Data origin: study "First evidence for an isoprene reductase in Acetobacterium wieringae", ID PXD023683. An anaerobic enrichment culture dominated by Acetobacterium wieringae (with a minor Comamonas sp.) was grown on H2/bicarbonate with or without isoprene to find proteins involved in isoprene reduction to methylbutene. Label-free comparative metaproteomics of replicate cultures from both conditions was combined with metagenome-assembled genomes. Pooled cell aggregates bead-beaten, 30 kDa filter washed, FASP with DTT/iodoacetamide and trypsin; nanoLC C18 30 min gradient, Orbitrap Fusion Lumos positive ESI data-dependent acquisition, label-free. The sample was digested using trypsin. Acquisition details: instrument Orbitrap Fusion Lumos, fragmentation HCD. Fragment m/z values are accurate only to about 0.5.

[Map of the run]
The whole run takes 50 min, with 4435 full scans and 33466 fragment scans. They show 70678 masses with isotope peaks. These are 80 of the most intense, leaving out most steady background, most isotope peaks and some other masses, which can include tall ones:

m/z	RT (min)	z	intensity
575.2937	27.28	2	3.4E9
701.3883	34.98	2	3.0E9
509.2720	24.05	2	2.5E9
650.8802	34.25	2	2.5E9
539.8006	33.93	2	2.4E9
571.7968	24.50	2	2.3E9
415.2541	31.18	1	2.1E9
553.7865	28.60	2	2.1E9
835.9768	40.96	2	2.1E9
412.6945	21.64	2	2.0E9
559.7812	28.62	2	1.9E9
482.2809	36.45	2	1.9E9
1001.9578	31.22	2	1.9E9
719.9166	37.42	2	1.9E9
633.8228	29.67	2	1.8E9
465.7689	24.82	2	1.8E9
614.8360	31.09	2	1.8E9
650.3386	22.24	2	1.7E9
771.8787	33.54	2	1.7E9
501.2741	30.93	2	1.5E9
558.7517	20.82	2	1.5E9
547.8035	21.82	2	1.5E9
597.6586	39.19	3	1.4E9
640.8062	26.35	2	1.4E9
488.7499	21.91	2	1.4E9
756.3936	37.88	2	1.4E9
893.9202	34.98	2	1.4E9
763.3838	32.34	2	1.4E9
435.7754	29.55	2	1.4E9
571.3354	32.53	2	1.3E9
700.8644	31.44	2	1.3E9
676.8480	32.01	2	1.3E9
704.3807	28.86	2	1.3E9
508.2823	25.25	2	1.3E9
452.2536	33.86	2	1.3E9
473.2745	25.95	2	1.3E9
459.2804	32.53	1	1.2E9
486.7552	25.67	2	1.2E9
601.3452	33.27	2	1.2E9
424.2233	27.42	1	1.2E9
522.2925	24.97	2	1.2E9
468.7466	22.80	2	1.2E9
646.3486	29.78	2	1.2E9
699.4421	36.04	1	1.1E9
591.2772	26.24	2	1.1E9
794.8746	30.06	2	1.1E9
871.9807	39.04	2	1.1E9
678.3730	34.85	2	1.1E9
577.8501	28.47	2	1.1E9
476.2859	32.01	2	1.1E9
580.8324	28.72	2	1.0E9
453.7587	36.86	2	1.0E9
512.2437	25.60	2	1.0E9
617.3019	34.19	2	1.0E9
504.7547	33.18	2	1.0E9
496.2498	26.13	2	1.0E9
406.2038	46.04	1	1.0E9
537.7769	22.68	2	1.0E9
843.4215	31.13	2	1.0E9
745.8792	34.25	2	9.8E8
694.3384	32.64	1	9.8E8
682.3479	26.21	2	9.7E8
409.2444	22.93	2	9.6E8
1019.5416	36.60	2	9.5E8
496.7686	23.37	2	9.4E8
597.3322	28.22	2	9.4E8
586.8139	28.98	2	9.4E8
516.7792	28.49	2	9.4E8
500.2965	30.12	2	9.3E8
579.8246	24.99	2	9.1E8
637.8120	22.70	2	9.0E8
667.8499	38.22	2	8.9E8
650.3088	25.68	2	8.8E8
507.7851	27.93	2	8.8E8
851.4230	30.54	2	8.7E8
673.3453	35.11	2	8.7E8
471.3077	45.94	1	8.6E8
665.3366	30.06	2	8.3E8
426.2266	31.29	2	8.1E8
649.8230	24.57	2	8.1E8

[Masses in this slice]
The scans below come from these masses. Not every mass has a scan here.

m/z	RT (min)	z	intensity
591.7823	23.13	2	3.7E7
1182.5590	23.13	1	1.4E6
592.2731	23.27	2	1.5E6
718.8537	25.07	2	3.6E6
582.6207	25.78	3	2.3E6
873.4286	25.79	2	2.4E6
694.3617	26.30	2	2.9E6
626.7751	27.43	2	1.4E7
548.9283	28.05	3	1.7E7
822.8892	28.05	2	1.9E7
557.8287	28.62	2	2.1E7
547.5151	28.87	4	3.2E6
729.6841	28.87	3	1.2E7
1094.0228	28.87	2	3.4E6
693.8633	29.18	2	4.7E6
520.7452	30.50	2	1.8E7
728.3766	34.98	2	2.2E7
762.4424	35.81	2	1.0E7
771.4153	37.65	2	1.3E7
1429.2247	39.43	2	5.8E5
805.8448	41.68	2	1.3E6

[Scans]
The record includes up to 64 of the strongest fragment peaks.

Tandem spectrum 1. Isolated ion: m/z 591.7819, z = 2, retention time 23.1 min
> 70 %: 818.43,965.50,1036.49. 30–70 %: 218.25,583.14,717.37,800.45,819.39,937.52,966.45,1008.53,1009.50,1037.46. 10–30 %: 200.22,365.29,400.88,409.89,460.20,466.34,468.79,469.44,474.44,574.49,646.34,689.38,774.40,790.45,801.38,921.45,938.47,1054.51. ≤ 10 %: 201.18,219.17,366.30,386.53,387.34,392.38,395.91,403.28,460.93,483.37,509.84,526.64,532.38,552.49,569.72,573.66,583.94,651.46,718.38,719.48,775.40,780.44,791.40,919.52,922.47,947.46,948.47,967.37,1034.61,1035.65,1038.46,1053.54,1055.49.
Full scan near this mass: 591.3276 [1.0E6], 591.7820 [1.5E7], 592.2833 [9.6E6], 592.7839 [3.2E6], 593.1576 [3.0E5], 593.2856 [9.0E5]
Fragment assignments: 965.50 [b8]; 818.43 [b7]; 1036.49 [b9]; 218.25 [y2]; 1037.46 [b9 M+1]; 966.45 [b8 M+1]; 583.14 [precursor-H2O²⁺]; 800.45 [b7-H2O]; 819.39 [b7 M+1]; 717.37 [b6]; 468.79 [y8²⁺]; 365.29 [y3]; 790.45 [a7]; 409.89 [b7²⁺]; 689.38 [a6]; 200.22 [y2-H2O]; 466.34 [y4]; 646.34 [b5]; 718.38 [b6 M+1]; 532.38 [b4]; 947.46 [b8-H2O]; 780.44 [y7]; 403.28 [b3]; 919.52 [y8-NH3]; 1034.61 [y9-NH3]; 483.37 [b8²⁺]; 651.46 [y6]; 366.30 [y3 M+1]
What it could be:
- MDRENATFAK: 0.99

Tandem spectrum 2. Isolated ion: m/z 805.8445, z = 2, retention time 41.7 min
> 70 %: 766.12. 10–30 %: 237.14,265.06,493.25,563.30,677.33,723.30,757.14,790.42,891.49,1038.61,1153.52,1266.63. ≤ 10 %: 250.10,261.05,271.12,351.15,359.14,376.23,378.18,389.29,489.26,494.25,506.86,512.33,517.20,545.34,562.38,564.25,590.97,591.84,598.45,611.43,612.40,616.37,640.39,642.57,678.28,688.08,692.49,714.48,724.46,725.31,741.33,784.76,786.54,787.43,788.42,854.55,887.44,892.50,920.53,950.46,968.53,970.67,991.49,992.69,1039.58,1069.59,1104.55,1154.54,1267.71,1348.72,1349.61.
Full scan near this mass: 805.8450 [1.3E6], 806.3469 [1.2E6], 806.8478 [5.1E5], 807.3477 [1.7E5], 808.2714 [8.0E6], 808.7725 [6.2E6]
Fragment assignments: none
What it could be: not identified

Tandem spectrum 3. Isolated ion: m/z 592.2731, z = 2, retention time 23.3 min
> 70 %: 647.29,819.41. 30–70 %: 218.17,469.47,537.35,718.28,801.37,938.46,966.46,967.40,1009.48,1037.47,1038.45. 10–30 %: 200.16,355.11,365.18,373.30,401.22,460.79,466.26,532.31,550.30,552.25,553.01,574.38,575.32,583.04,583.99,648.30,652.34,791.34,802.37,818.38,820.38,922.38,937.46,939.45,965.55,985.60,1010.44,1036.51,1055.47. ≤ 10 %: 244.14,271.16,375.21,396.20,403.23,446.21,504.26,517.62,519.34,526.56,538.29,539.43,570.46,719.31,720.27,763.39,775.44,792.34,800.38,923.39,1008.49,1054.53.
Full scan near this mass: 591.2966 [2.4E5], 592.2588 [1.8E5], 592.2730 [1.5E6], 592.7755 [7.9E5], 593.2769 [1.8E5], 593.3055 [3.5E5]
Against scan 1, the neutral mass is about 0.98 Da heavier. Recurring here: scan 1's b3, b4, y2, y3 and y4.
Fragment assignments: 647.29 [b5]; 819.41 [b7]; 966.46 [b8]; 1037.47 [b9]; 469.47 [y8²⁺]; 218.17 [y2]; 967.40 [b8 M+1]; 801.37 [b7-H2O]; 537.35 [y5]; 1038.45 [b9 M+1]; 718.28 [b6]; 648.30 [b5 M+1]; 820.38 [b7 M+1]; 200.16 [y2-H2O]; 365.18 [y3]; 791.34 [a7]; 532.31 [b4]; 937.46 [y8]; 466.26 [y4]; 652.34 [y6]; 719.31 [b6 M+1]; 504.26 [a4]; 763.39 [y7-H2O]; 403.23 [b3]; 519.34 [y5-H2O or b9²⁺]; 375.21 [a3]; 538.29 [y5 M+1]
What it could be:
- MDREN[+0.9840]ATFAK: 0.99

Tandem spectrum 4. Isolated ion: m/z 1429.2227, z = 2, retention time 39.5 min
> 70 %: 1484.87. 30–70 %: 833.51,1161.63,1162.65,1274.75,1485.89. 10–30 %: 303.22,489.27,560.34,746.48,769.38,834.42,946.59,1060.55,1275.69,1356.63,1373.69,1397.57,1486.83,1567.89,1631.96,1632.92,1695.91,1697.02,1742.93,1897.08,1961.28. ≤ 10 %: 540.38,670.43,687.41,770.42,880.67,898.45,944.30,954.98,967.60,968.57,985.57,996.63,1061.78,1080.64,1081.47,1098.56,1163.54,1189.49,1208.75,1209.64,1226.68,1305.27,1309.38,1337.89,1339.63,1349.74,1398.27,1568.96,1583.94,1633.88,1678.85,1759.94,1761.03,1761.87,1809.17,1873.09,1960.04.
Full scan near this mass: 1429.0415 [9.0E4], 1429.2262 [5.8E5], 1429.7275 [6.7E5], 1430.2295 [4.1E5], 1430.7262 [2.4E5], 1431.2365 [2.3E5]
Fragment assignments: 1484.87 [y14]; 1485.89 [y14 M+1]; 1161.63 [y11]; 833.51 [y8]; 1274.75 [y12]; 1162.65 [y11 M+1]; 1275.69 [y12 M+1]; 1632.92 [y15 M+1]; 489.27 [y4]; 1631.96 [y15]; 560.34 [y5]; 1060.55 [y10]; 746.48 [y7]; 1373.69 [b13]; 303.22 [y3]; 834.42 [y8 M+1]; 946.59 [y9]; 1742.93 [y16-NH3]; 769.38 [b8]; 1356.63 [b13-NH3]; 1583.94 [b15]; 1960.04 [y18]; 968.57 [b10-NH3]; 1080.64 [b11-H2O]; 1759.94 [y16]; 1226.68 [b12]; 1761.03 [y16 M+1]; 1678.85 [b16-H2O]; 967.60 [b10-H2O]; 985.57 [b10]; 540.38 [b6]; 1208.75 [b12-H2O]; 898.45 [b9]; 1098.56 [b11]; 770.42 [b8 M+1]; 1873.09 [y17]
What it could be:
- LAGLGQNDESLQM[+15.9949]PIITNISGEAWGVK: 0.99

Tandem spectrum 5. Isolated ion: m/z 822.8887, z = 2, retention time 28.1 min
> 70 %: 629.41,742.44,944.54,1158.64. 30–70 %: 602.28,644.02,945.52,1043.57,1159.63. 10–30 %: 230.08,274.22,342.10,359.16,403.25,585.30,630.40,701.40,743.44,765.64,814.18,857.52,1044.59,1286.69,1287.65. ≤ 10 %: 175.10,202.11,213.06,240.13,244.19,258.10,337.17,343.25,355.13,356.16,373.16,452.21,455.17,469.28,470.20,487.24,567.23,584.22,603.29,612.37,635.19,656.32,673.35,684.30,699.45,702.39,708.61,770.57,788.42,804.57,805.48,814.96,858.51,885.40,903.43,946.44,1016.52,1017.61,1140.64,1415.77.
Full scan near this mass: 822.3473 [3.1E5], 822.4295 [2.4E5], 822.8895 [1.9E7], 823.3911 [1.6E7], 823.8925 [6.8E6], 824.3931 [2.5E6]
Fragment assignments: 1158.64 [y10]; 944.54 [y8]; 629.41 [y5]; 742.44 [y6]; 1159.63 [y10 M+1]; 1043.57 [y9]; 644.02 [y11²⁺]; 602.28 [b5]; 945.52 [y8 M+1]; 857.52 [y7]; 1044.59 [y9 M+1]; 743.44 [y6 M+1]; 814.18 [precursor-H2O²⁺]; 274.22 [y2]; 230.08 [b2]; 701.40 [b6]; 630.40 [y5 M+1]; 1286.69 [y11]; 359.16 [b3]; 765.64 [y13²⁺]; 585.30 [b5-NH3]; 342.10 [b3-NH3]; 403.25 [y3]; 1287.65 [y11 M+1]; 903.43 [b8]; 470.20 [b4-NH3]; 584.22 [b5-H2O]; 612.37 [y5-NH3]; 452.21 [b8²⁺]; 858.51 [y7 M+1]; 708.61 [y12²⁺]; 1016.52 [b9]; 603.29 [b5 M+1]; 487.24 [b4]; 175.10 [y1]; 673.35 [a6]; 699.45 [y12-H2O²⁺]; 684.30 [b6-NH3]; 1415.77 [y12]; 213.06 [b2-NH3]; 202.11 [a2]; 1140.64 [y10-H2O]; 788.42 [b7]; 885.40 [b8-H2O]; 702.39 [b6 M+1]; 1017.61 [b9 M+1]; 469.28 [b4-H2O]
What it could be:
- DNEKDVSDIPEEVR: 0.99

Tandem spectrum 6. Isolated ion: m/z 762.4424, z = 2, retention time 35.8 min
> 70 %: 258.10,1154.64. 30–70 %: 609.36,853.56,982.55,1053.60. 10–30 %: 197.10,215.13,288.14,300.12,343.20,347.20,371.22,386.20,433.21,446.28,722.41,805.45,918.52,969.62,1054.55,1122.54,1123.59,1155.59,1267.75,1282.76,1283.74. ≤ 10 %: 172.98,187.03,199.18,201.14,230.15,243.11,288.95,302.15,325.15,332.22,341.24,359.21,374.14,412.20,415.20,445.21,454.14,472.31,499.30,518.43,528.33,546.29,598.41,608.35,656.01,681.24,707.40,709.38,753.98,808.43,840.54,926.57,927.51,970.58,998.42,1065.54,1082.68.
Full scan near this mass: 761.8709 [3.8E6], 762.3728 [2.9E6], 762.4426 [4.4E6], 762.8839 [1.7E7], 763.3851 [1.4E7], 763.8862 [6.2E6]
Fragment assignments: 609.36 [b11-H2O²⁺]; 1282.76 [y12]; 386.20 [y4]; 1283.74 [y12 M+1]; 215.13 [y2-NH3]; 969.62 [y9]; 1082.68 [y10]; 499.30 [y5]; 840.54 [y8]; 970.58 [y9 M+1]; 598.41 [y6]; 1065.54 [y10-NH3]; 926.57 [b8]
What it could be:
- KIAELEELVIPGGR: 0.90

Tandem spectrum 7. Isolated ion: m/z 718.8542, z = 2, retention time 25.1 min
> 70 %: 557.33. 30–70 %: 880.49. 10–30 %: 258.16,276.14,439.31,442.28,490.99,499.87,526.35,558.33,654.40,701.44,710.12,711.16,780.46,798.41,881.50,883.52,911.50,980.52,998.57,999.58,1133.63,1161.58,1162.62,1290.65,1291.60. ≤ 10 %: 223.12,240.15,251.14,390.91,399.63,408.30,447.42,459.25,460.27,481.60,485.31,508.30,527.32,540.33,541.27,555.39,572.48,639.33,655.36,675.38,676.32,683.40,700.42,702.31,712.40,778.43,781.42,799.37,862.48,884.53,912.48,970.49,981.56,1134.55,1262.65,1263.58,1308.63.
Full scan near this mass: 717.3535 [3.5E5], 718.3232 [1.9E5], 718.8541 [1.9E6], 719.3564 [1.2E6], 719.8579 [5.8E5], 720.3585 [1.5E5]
Fragment assignments: 557.33 [b5]; 880.49 [y8]; 998.57 [b10]; 798.41 [b8]; 710.12 [precursor-H2O²⁺]; 1290.65 [b12]; 526.35 [y4]; 881.50 [y8 M+1]; 558.33 [b5 M+1]; 980.52 [b10-H2O]; 911.50 [b9]; 1161.58 [b11]; 654.40 [b6]; 258.16 [y2-H2O]; 1133.63 [a11]; 1291.60 [b12 M+1]; 276.14 [y2]; 883.52 [a9]; 780.46 [b8-H2O]; 439.31 [y3]; 1162.62 [b11 M+1]; 999.58 [b10 M+1]; 442.28 [b4]; 499.87 [b10²⁺]; 540.33 [b5-NH3]; 1262.65 [y12-H2O or a12]; 981.56 [b10-H2O M+1]; 799.37 [b8 M+1]; 655.36 [b6 M+1]; 912.48 [b9 M+1]; 527.32 [y4 M+1]; 970.49 [a10]; 862.48 [y8-H2O]; 639.33 [y5]; 508.30 [y4-H2O]; 541.27 [b5-NH3 M+1]; 683.40 [a7]
What it could be:
- RVGEDPGSISYEK: 0.99

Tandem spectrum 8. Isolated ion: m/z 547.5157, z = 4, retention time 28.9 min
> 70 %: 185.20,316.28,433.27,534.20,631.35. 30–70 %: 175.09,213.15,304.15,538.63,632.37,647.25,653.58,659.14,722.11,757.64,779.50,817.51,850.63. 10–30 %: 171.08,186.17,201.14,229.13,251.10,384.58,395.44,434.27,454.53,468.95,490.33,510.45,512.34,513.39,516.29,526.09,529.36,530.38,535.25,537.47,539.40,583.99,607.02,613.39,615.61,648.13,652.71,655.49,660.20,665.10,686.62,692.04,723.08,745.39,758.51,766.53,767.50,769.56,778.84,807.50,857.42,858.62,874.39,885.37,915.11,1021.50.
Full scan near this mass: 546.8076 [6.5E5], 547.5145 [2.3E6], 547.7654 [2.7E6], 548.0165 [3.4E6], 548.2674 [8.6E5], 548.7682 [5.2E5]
Fragment assignments: 185.20 [a2]; 631.35 [y5]; 316.28 [y5²⁺]; 433.27 [y3]; 534.20 [y4]; 653.58 [y10²⁺]; 213.15 [b2]; 632.37 [y5 M+1]; 304.15 [y2]; 659.14 [y16³⁺]; 722.11 [b12²⁺]; 175.09 [y1]; 778.84 [b13²⁺]; 510.45 [b9²⁺]; 745.39 [y6]; 535.25 [y4 M+1]; 766.53 [y12²⁺]; 874.39 [y7]; 434.27 [y3 M+1]; 583.99 [b10²⁺]; 1021.50 [y8]
What it could be:
- IVEEGKPEHFFENPTEER: 0.99

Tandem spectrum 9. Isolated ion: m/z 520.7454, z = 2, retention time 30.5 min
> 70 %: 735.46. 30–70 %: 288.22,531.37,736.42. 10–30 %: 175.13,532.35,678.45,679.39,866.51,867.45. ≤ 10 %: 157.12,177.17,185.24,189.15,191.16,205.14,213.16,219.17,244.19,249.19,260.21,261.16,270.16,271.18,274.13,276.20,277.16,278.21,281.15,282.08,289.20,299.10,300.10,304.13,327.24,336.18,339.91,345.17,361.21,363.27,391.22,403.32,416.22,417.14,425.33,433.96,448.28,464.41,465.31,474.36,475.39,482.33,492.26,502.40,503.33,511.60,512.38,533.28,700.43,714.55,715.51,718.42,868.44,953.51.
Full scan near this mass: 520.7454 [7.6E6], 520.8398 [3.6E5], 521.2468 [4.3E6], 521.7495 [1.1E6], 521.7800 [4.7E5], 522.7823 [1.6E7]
Fragment assignments: 735.46 [y7]; 288.22 [y2 or b3-H2O]; 531.37 [y5]; 736.42 [y7 M+1]; 678.45 [y6]; 866.51 [y8]; 175.13 [b2 or y1]; 867.45 [y8 M+1]; 679.39 [y6 M+1]; 532.35 [y5 M+1]; 474.36 [y4]; 363.27 [b4]; 433.96 [y8²⁺]; 339.91 [y6²⁺]; 403.32 [y3]; 345.17 [b4-H2O]; 718.42 [y7-NH3]; 482.33 [a5]; 475.39 [y4 M+1]
What it could be:
- SSMGFGADIR: 0.99

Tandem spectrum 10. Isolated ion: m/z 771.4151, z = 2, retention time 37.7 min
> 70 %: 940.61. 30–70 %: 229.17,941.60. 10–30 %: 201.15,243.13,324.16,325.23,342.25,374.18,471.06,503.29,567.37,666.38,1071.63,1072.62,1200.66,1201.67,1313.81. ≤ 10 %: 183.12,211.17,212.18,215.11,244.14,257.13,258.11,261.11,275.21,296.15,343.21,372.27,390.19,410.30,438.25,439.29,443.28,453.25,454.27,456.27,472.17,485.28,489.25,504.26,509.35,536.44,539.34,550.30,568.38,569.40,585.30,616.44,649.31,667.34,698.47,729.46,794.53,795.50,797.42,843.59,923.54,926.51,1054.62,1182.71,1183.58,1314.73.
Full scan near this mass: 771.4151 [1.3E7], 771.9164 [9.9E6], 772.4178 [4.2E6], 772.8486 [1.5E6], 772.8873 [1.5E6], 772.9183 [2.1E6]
Fragment assignments: 940.61 [y8]; 941.60 [y8 M+1]; 229.17 [b2]; 471.06 [y8²⁺]; 1071.63 [y9]; 201.15 [a2]; 1200.66 [y10]; 503.29 [y4]; 324.16 [b3-H2O]; 1072.62 [y9 M+1]; 342.25 [b3]; 1201.67 [y10 M+1]; 374.18 [y3]; 1313.81 [y11]; 616.44 [y5]; 453.25 [b4-H2O]; 843.59 [y7]; 1314.73 [y11 M+1]; 504.26 [y4 M+1]; 729.46 [y6]; 536.44 [y9²⁺]; 211.17 [b2-H2O]; 923.54 [y8-NH3]; 1182.71 [y10-H2O]; 275.21 [y2]; 258.11 [y2-NH3]; 926.51 [b8]; 257.13 [y2-H2O]; 443.28 [a4]; 485.28 [y4-H2O]; 1054.62 [y9-NH3]
What it could be:
- EVIEMPNLIEVQK: 0.99

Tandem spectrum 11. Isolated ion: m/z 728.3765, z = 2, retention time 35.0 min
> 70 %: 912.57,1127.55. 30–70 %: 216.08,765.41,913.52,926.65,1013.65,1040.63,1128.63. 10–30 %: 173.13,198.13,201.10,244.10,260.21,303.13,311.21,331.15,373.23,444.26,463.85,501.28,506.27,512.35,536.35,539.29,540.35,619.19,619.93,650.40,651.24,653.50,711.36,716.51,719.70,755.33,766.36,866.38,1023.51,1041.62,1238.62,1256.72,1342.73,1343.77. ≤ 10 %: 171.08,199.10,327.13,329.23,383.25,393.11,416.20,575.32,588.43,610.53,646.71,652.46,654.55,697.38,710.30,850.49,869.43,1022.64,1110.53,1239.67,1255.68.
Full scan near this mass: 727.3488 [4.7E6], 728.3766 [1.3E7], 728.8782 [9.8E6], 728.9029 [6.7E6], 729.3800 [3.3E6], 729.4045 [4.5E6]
Fragment assignments: 1127.55 [y9]; 912.57 [y7]; 1128.63 [y9 M+1]; 765.41 [y6]; 1040.63 [y8]; 913.52 [y7 M+1]; 650.40 [y5]; 1342.73 [y11]; 260.21 [y2]; 1238.62 [y10-NH3]; 1343.77 [y11 M+1]; 1023.51 [y8-NH3]; 1041.62 [y8 M+1]; 373.23 [y3]; 311.21 [b3-H2O]; 173.13 [a2]; 201.10 [b2]; 651.24 [y5 M+1]; 536.35 [y4]; 766.36 [y6 M+1]; 1110.53 [y9-NH3]; 1239.67 [y10-NH3 M+1]; 416.20 [b4]; 383.25 [y6²⁺]; 329.23 [b3]; 1022.64 [y8-H2O]; 1255.68 [y10]
What it could be:
- ISQSQFDNYLLK: 0.99

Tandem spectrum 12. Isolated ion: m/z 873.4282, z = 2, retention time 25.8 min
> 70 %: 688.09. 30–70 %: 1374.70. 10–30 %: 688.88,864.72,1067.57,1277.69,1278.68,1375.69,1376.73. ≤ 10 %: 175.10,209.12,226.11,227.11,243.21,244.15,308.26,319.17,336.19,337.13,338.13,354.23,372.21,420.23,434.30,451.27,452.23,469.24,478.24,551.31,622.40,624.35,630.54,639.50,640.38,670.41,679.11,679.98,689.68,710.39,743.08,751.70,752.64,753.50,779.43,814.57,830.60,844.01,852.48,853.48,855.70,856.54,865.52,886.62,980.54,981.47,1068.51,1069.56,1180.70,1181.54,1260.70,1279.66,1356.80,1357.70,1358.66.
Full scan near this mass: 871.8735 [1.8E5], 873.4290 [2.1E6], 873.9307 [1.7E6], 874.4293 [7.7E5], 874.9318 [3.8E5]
Fragment assignments: 688.09 [y13²⁺]; 1374.70 [y13]; 1375.69 [y13 M+1]; 1277.69 [y12]; 1278.68 [y12 M+1]; 864.72 [precursor-H2O²⁺]; 1067.57 [y10]; 639.50 [y12²⁺]; 226.11 [b2-H2O]; 1068.51 [y10 M+1]; 679.11 [y13-H2O²⁺]; 852.48 [y8]; 622.40 [y6]; 980.54 [y9]; 1357.70 [y13-NH3]; 1180.70 [y11]; 469.24 [b4]; 981.47 [y9 M+1]; 451.27 [b4-H2O]; 244.15 [b2]; 420.23 [y4]; 1181.54 [y11 M+1]; 354.23 [b3-H2O]; 853.48 [y8 M+1]; 551.31 [y5]; 1358.66 [y13-NH3 M+1]
What it could be:
- ENKPPLSQTEAMSGTR: 0.99

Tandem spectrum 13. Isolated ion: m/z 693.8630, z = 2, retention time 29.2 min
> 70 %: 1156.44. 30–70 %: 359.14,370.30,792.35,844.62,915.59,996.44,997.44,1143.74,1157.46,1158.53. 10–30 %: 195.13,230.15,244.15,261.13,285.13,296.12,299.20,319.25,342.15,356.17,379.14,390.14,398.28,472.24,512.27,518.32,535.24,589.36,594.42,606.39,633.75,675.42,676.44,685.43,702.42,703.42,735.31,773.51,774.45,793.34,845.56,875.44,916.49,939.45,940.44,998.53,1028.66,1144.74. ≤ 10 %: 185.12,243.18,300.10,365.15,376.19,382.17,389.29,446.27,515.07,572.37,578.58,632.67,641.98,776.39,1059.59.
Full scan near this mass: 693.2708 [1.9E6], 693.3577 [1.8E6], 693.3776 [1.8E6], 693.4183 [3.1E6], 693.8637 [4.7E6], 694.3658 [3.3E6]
Fragment assignments: 359.14 [b3]; 915.59 [y9]; 844.62 [y8]; 1143.74 [y11]; 773.51 [y7]; 916.49 [y9 M+1]; 244.15 [b2]; 702.42 [y6]; 589.36 [y5]; 1028.66 [y10]; 472.24 [b4]; 1144.74 [y11 M+1]; 342.15 [b3-NH3]; 845.56 [y8 M+1]; 774.45 [y7 M+1]; 703.42 [y6 M+1]; 518.32 [y4]; 389.29 [y3]; 572.37 [y5-NH3 or y11²⁺]; 515.07 [y10²⁺]
What it could be:
- DQDLAAALAENKK: 0.95

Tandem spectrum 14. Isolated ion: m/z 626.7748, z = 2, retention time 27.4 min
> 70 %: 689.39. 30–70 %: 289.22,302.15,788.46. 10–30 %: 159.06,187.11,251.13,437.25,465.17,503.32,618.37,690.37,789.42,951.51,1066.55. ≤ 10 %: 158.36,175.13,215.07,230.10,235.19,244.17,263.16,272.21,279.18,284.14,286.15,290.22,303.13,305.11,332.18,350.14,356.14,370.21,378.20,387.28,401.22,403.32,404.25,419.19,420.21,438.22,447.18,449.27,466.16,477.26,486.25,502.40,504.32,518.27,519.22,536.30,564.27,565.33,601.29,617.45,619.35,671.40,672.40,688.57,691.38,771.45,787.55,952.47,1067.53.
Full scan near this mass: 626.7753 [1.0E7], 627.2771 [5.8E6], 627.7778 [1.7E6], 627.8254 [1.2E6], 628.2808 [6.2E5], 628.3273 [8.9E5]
Fragment assignments: 689.39 [y6]; 788.46 [y7]; 302.15 [b3]; 289.22 [y2]; 690.37 [y6 M+1]; 503.32 [y4]; 618.37 [y5]; 187.11 [b2]; 951.51 [y8]; 789.42 [y7 M+1]; 1066.55 [y9]; 159.06 [a2]; 437.25 [a4]; 465.17 [b4]; 952.47 [y8 M+1]; 404.25 [y3]; 1067.53 [y9 M+1]; 619.35 [y5 M+1]; 504.32 [y4 M+1]; 272.21 [y2-NH3]; 564.27 [b5]; 175.13 [y1]; 672.40 [y6-NH3]; 536.30 [a5]; 284.14 [b3-H2O]; 466.16 [b4 M+1]; 771.45 [y7-NH3]; 565.33 [b5 M+1]
What it could be:
- DADYVADVN[+0.9840]NR: 0.80
- DADYVADVNN[+0.9840]R: 0.20

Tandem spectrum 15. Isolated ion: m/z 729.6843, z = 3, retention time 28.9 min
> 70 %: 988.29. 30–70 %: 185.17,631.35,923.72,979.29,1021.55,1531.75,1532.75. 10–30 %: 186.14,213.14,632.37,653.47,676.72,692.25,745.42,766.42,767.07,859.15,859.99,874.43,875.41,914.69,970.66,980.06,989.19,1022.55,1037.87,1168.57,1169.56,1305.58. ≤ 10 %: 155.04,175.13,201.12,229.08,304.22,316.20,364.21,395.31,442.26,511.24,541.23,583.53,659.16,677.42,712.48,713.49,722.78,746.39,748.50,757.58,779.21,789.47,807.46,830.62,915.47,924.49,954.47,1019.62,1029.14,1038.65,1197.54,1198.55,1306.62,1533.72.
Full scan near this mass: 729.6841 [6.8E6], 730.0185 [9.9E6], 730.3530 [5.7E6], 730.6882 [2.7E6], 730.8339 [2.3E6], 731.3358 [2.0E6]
Same neutral mass as scan 8, in a different charge state and at about the same time. Shared peaks include scan 8's y5, y5²⁺, y6, y7, y8, y10²⁺, y12²⁺ and y16³⁺.
Fragment assignments: 988.29 [y16²⁺]; 185.17 [a2]; 1531.75 [y12]; 1021.55 [y8]; 1532.75 [y12 M+1]; 631.35 [y5]; 923.72 [y15²⁺]; 859.15 [y14²⁺]; 1168.57 [y9]; 653.47 [y10²⁺]; 766.42 [y12²⁺]; 1037.87 [y17²⁺]; 745.42 [y6]; 874.43 [y7]; 1022.55 [y8 M+1]; 213.14 [b2]; 914.69 [y15-H2O²⁺]; 1169.56 [y9 M+1]; 1305.58 [y10]; 692.25 [y17³⁺]; 632.37 [y5 M+1]; 875.41 [y7 M+1]; 746.39 [y6 M+1]; 304.22 [y2]; 830.62 [y13²⁺]; 1019.62 [b9]; 1306.62 [y10 M+1]; 757.58 [y12-H2O²⁺]; 316.20 [y5²⁺]; 175.13 [y1]; 659.16 [y16³⁺]; 779.21 [b13²⁺]
What it could be:
- IVEEGKPEHFFENPTEER: 0.99

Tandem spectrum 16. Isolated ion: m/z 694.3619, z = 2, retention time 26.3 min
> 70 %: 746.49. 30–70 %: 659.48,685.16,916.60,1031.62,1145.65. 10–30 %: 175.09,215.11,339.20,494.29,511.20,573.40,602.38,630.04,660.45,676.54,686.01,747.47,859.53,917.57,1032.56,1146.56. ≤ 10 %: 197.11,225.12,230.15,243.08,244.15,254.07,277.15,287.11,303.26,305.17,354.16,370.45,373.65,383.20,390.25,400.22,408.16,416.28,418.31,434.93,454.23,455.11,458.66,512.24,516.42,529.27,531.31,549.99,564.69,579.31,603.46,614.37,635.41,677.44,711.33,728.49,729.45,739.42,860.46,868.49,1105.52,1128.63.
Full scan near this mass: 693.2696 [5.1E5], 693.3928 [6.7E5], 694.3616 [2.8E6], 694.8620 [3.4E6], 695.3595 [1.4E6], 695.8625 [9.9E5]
Fragment assignments: 746.49 [y7]; 916.60 [y9]; 685.16 [precursor-H2O²⁺]; 659.48 [y6]; 1031.62 [y10]; 1145.65 [y11]; 215.11 [a2]; 747.47 [y7 M+1]; 573.40 [y11²⁺]; 859.53 [y8]; 1032.56 [y10 M+1]; 917.57 [y9 M+1]; 602.38 [y5]; 1146.56 [y11 M+1]; 175.09 [y1]; 511.20 [b5-H2O]; 339.20 [b3-H2O]; 660.45 [y6 M+1]; 630.04 [y12²⁺]; 416.28 [y3]; 516.42 [y10²⁺]; 243.08 [b2]; 225.12 [b2-H2O]; 1128.63 [y11-NH3]; 860.46 [y8 M+1]; 303.26 [y2]; 529.27 [b5]; 603.46 [y5 M+1]; 454.23 [b4-H2O]; 728.49 [y7-H2O]; 614.37 [a6]; 711.33 [b7-H2O]
What it could be:
- ELNDGLSGGEIKR: 0.99

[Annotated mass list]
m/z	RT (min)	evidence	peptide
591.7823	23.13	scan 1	MDRENATFAK
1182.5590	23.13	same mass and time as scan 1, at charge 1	MDRENATFAK
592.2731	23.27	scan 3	MDREN[+0.9840]ATFAK
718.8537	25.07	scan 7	RVGEDPGSISYEK
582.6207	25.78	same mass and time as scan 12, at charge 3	ENKPPLSQTEAMSGTR
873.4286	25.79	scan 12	ENKPPLSQTEAMSGTR
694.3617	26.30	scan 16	ELNDGLSGGEIKR
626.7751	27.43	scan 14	DADYVADVN[+0.9840]NR (site uncertain)
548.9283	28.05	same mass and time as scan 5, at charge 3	DNEKDVSDIPEEVR
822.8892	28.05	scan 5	DNEKDVSDIPEEVR
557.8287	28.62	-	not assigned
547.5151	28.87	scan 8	IVEEGKPEHFFENPTEER
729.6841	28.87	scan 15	IVEEGKPEHFFENPTEER
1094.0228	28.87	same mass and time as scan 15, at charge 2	IVEEGKPEHFFENPTEER
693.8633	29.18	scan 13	DQDLAAALAENKK
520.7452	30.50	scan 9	SSMGFGADIR
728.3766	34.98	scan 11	ISQSQFDNYLLK
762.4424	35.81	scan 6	KIAELEELVIPGGR
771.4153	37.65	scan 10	EVIEMPNLIEVQK
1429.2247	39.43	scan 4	LAGLGQNDESLQM[+15.9949]PIITNISGEAWGVK
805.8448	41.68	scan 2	not assigned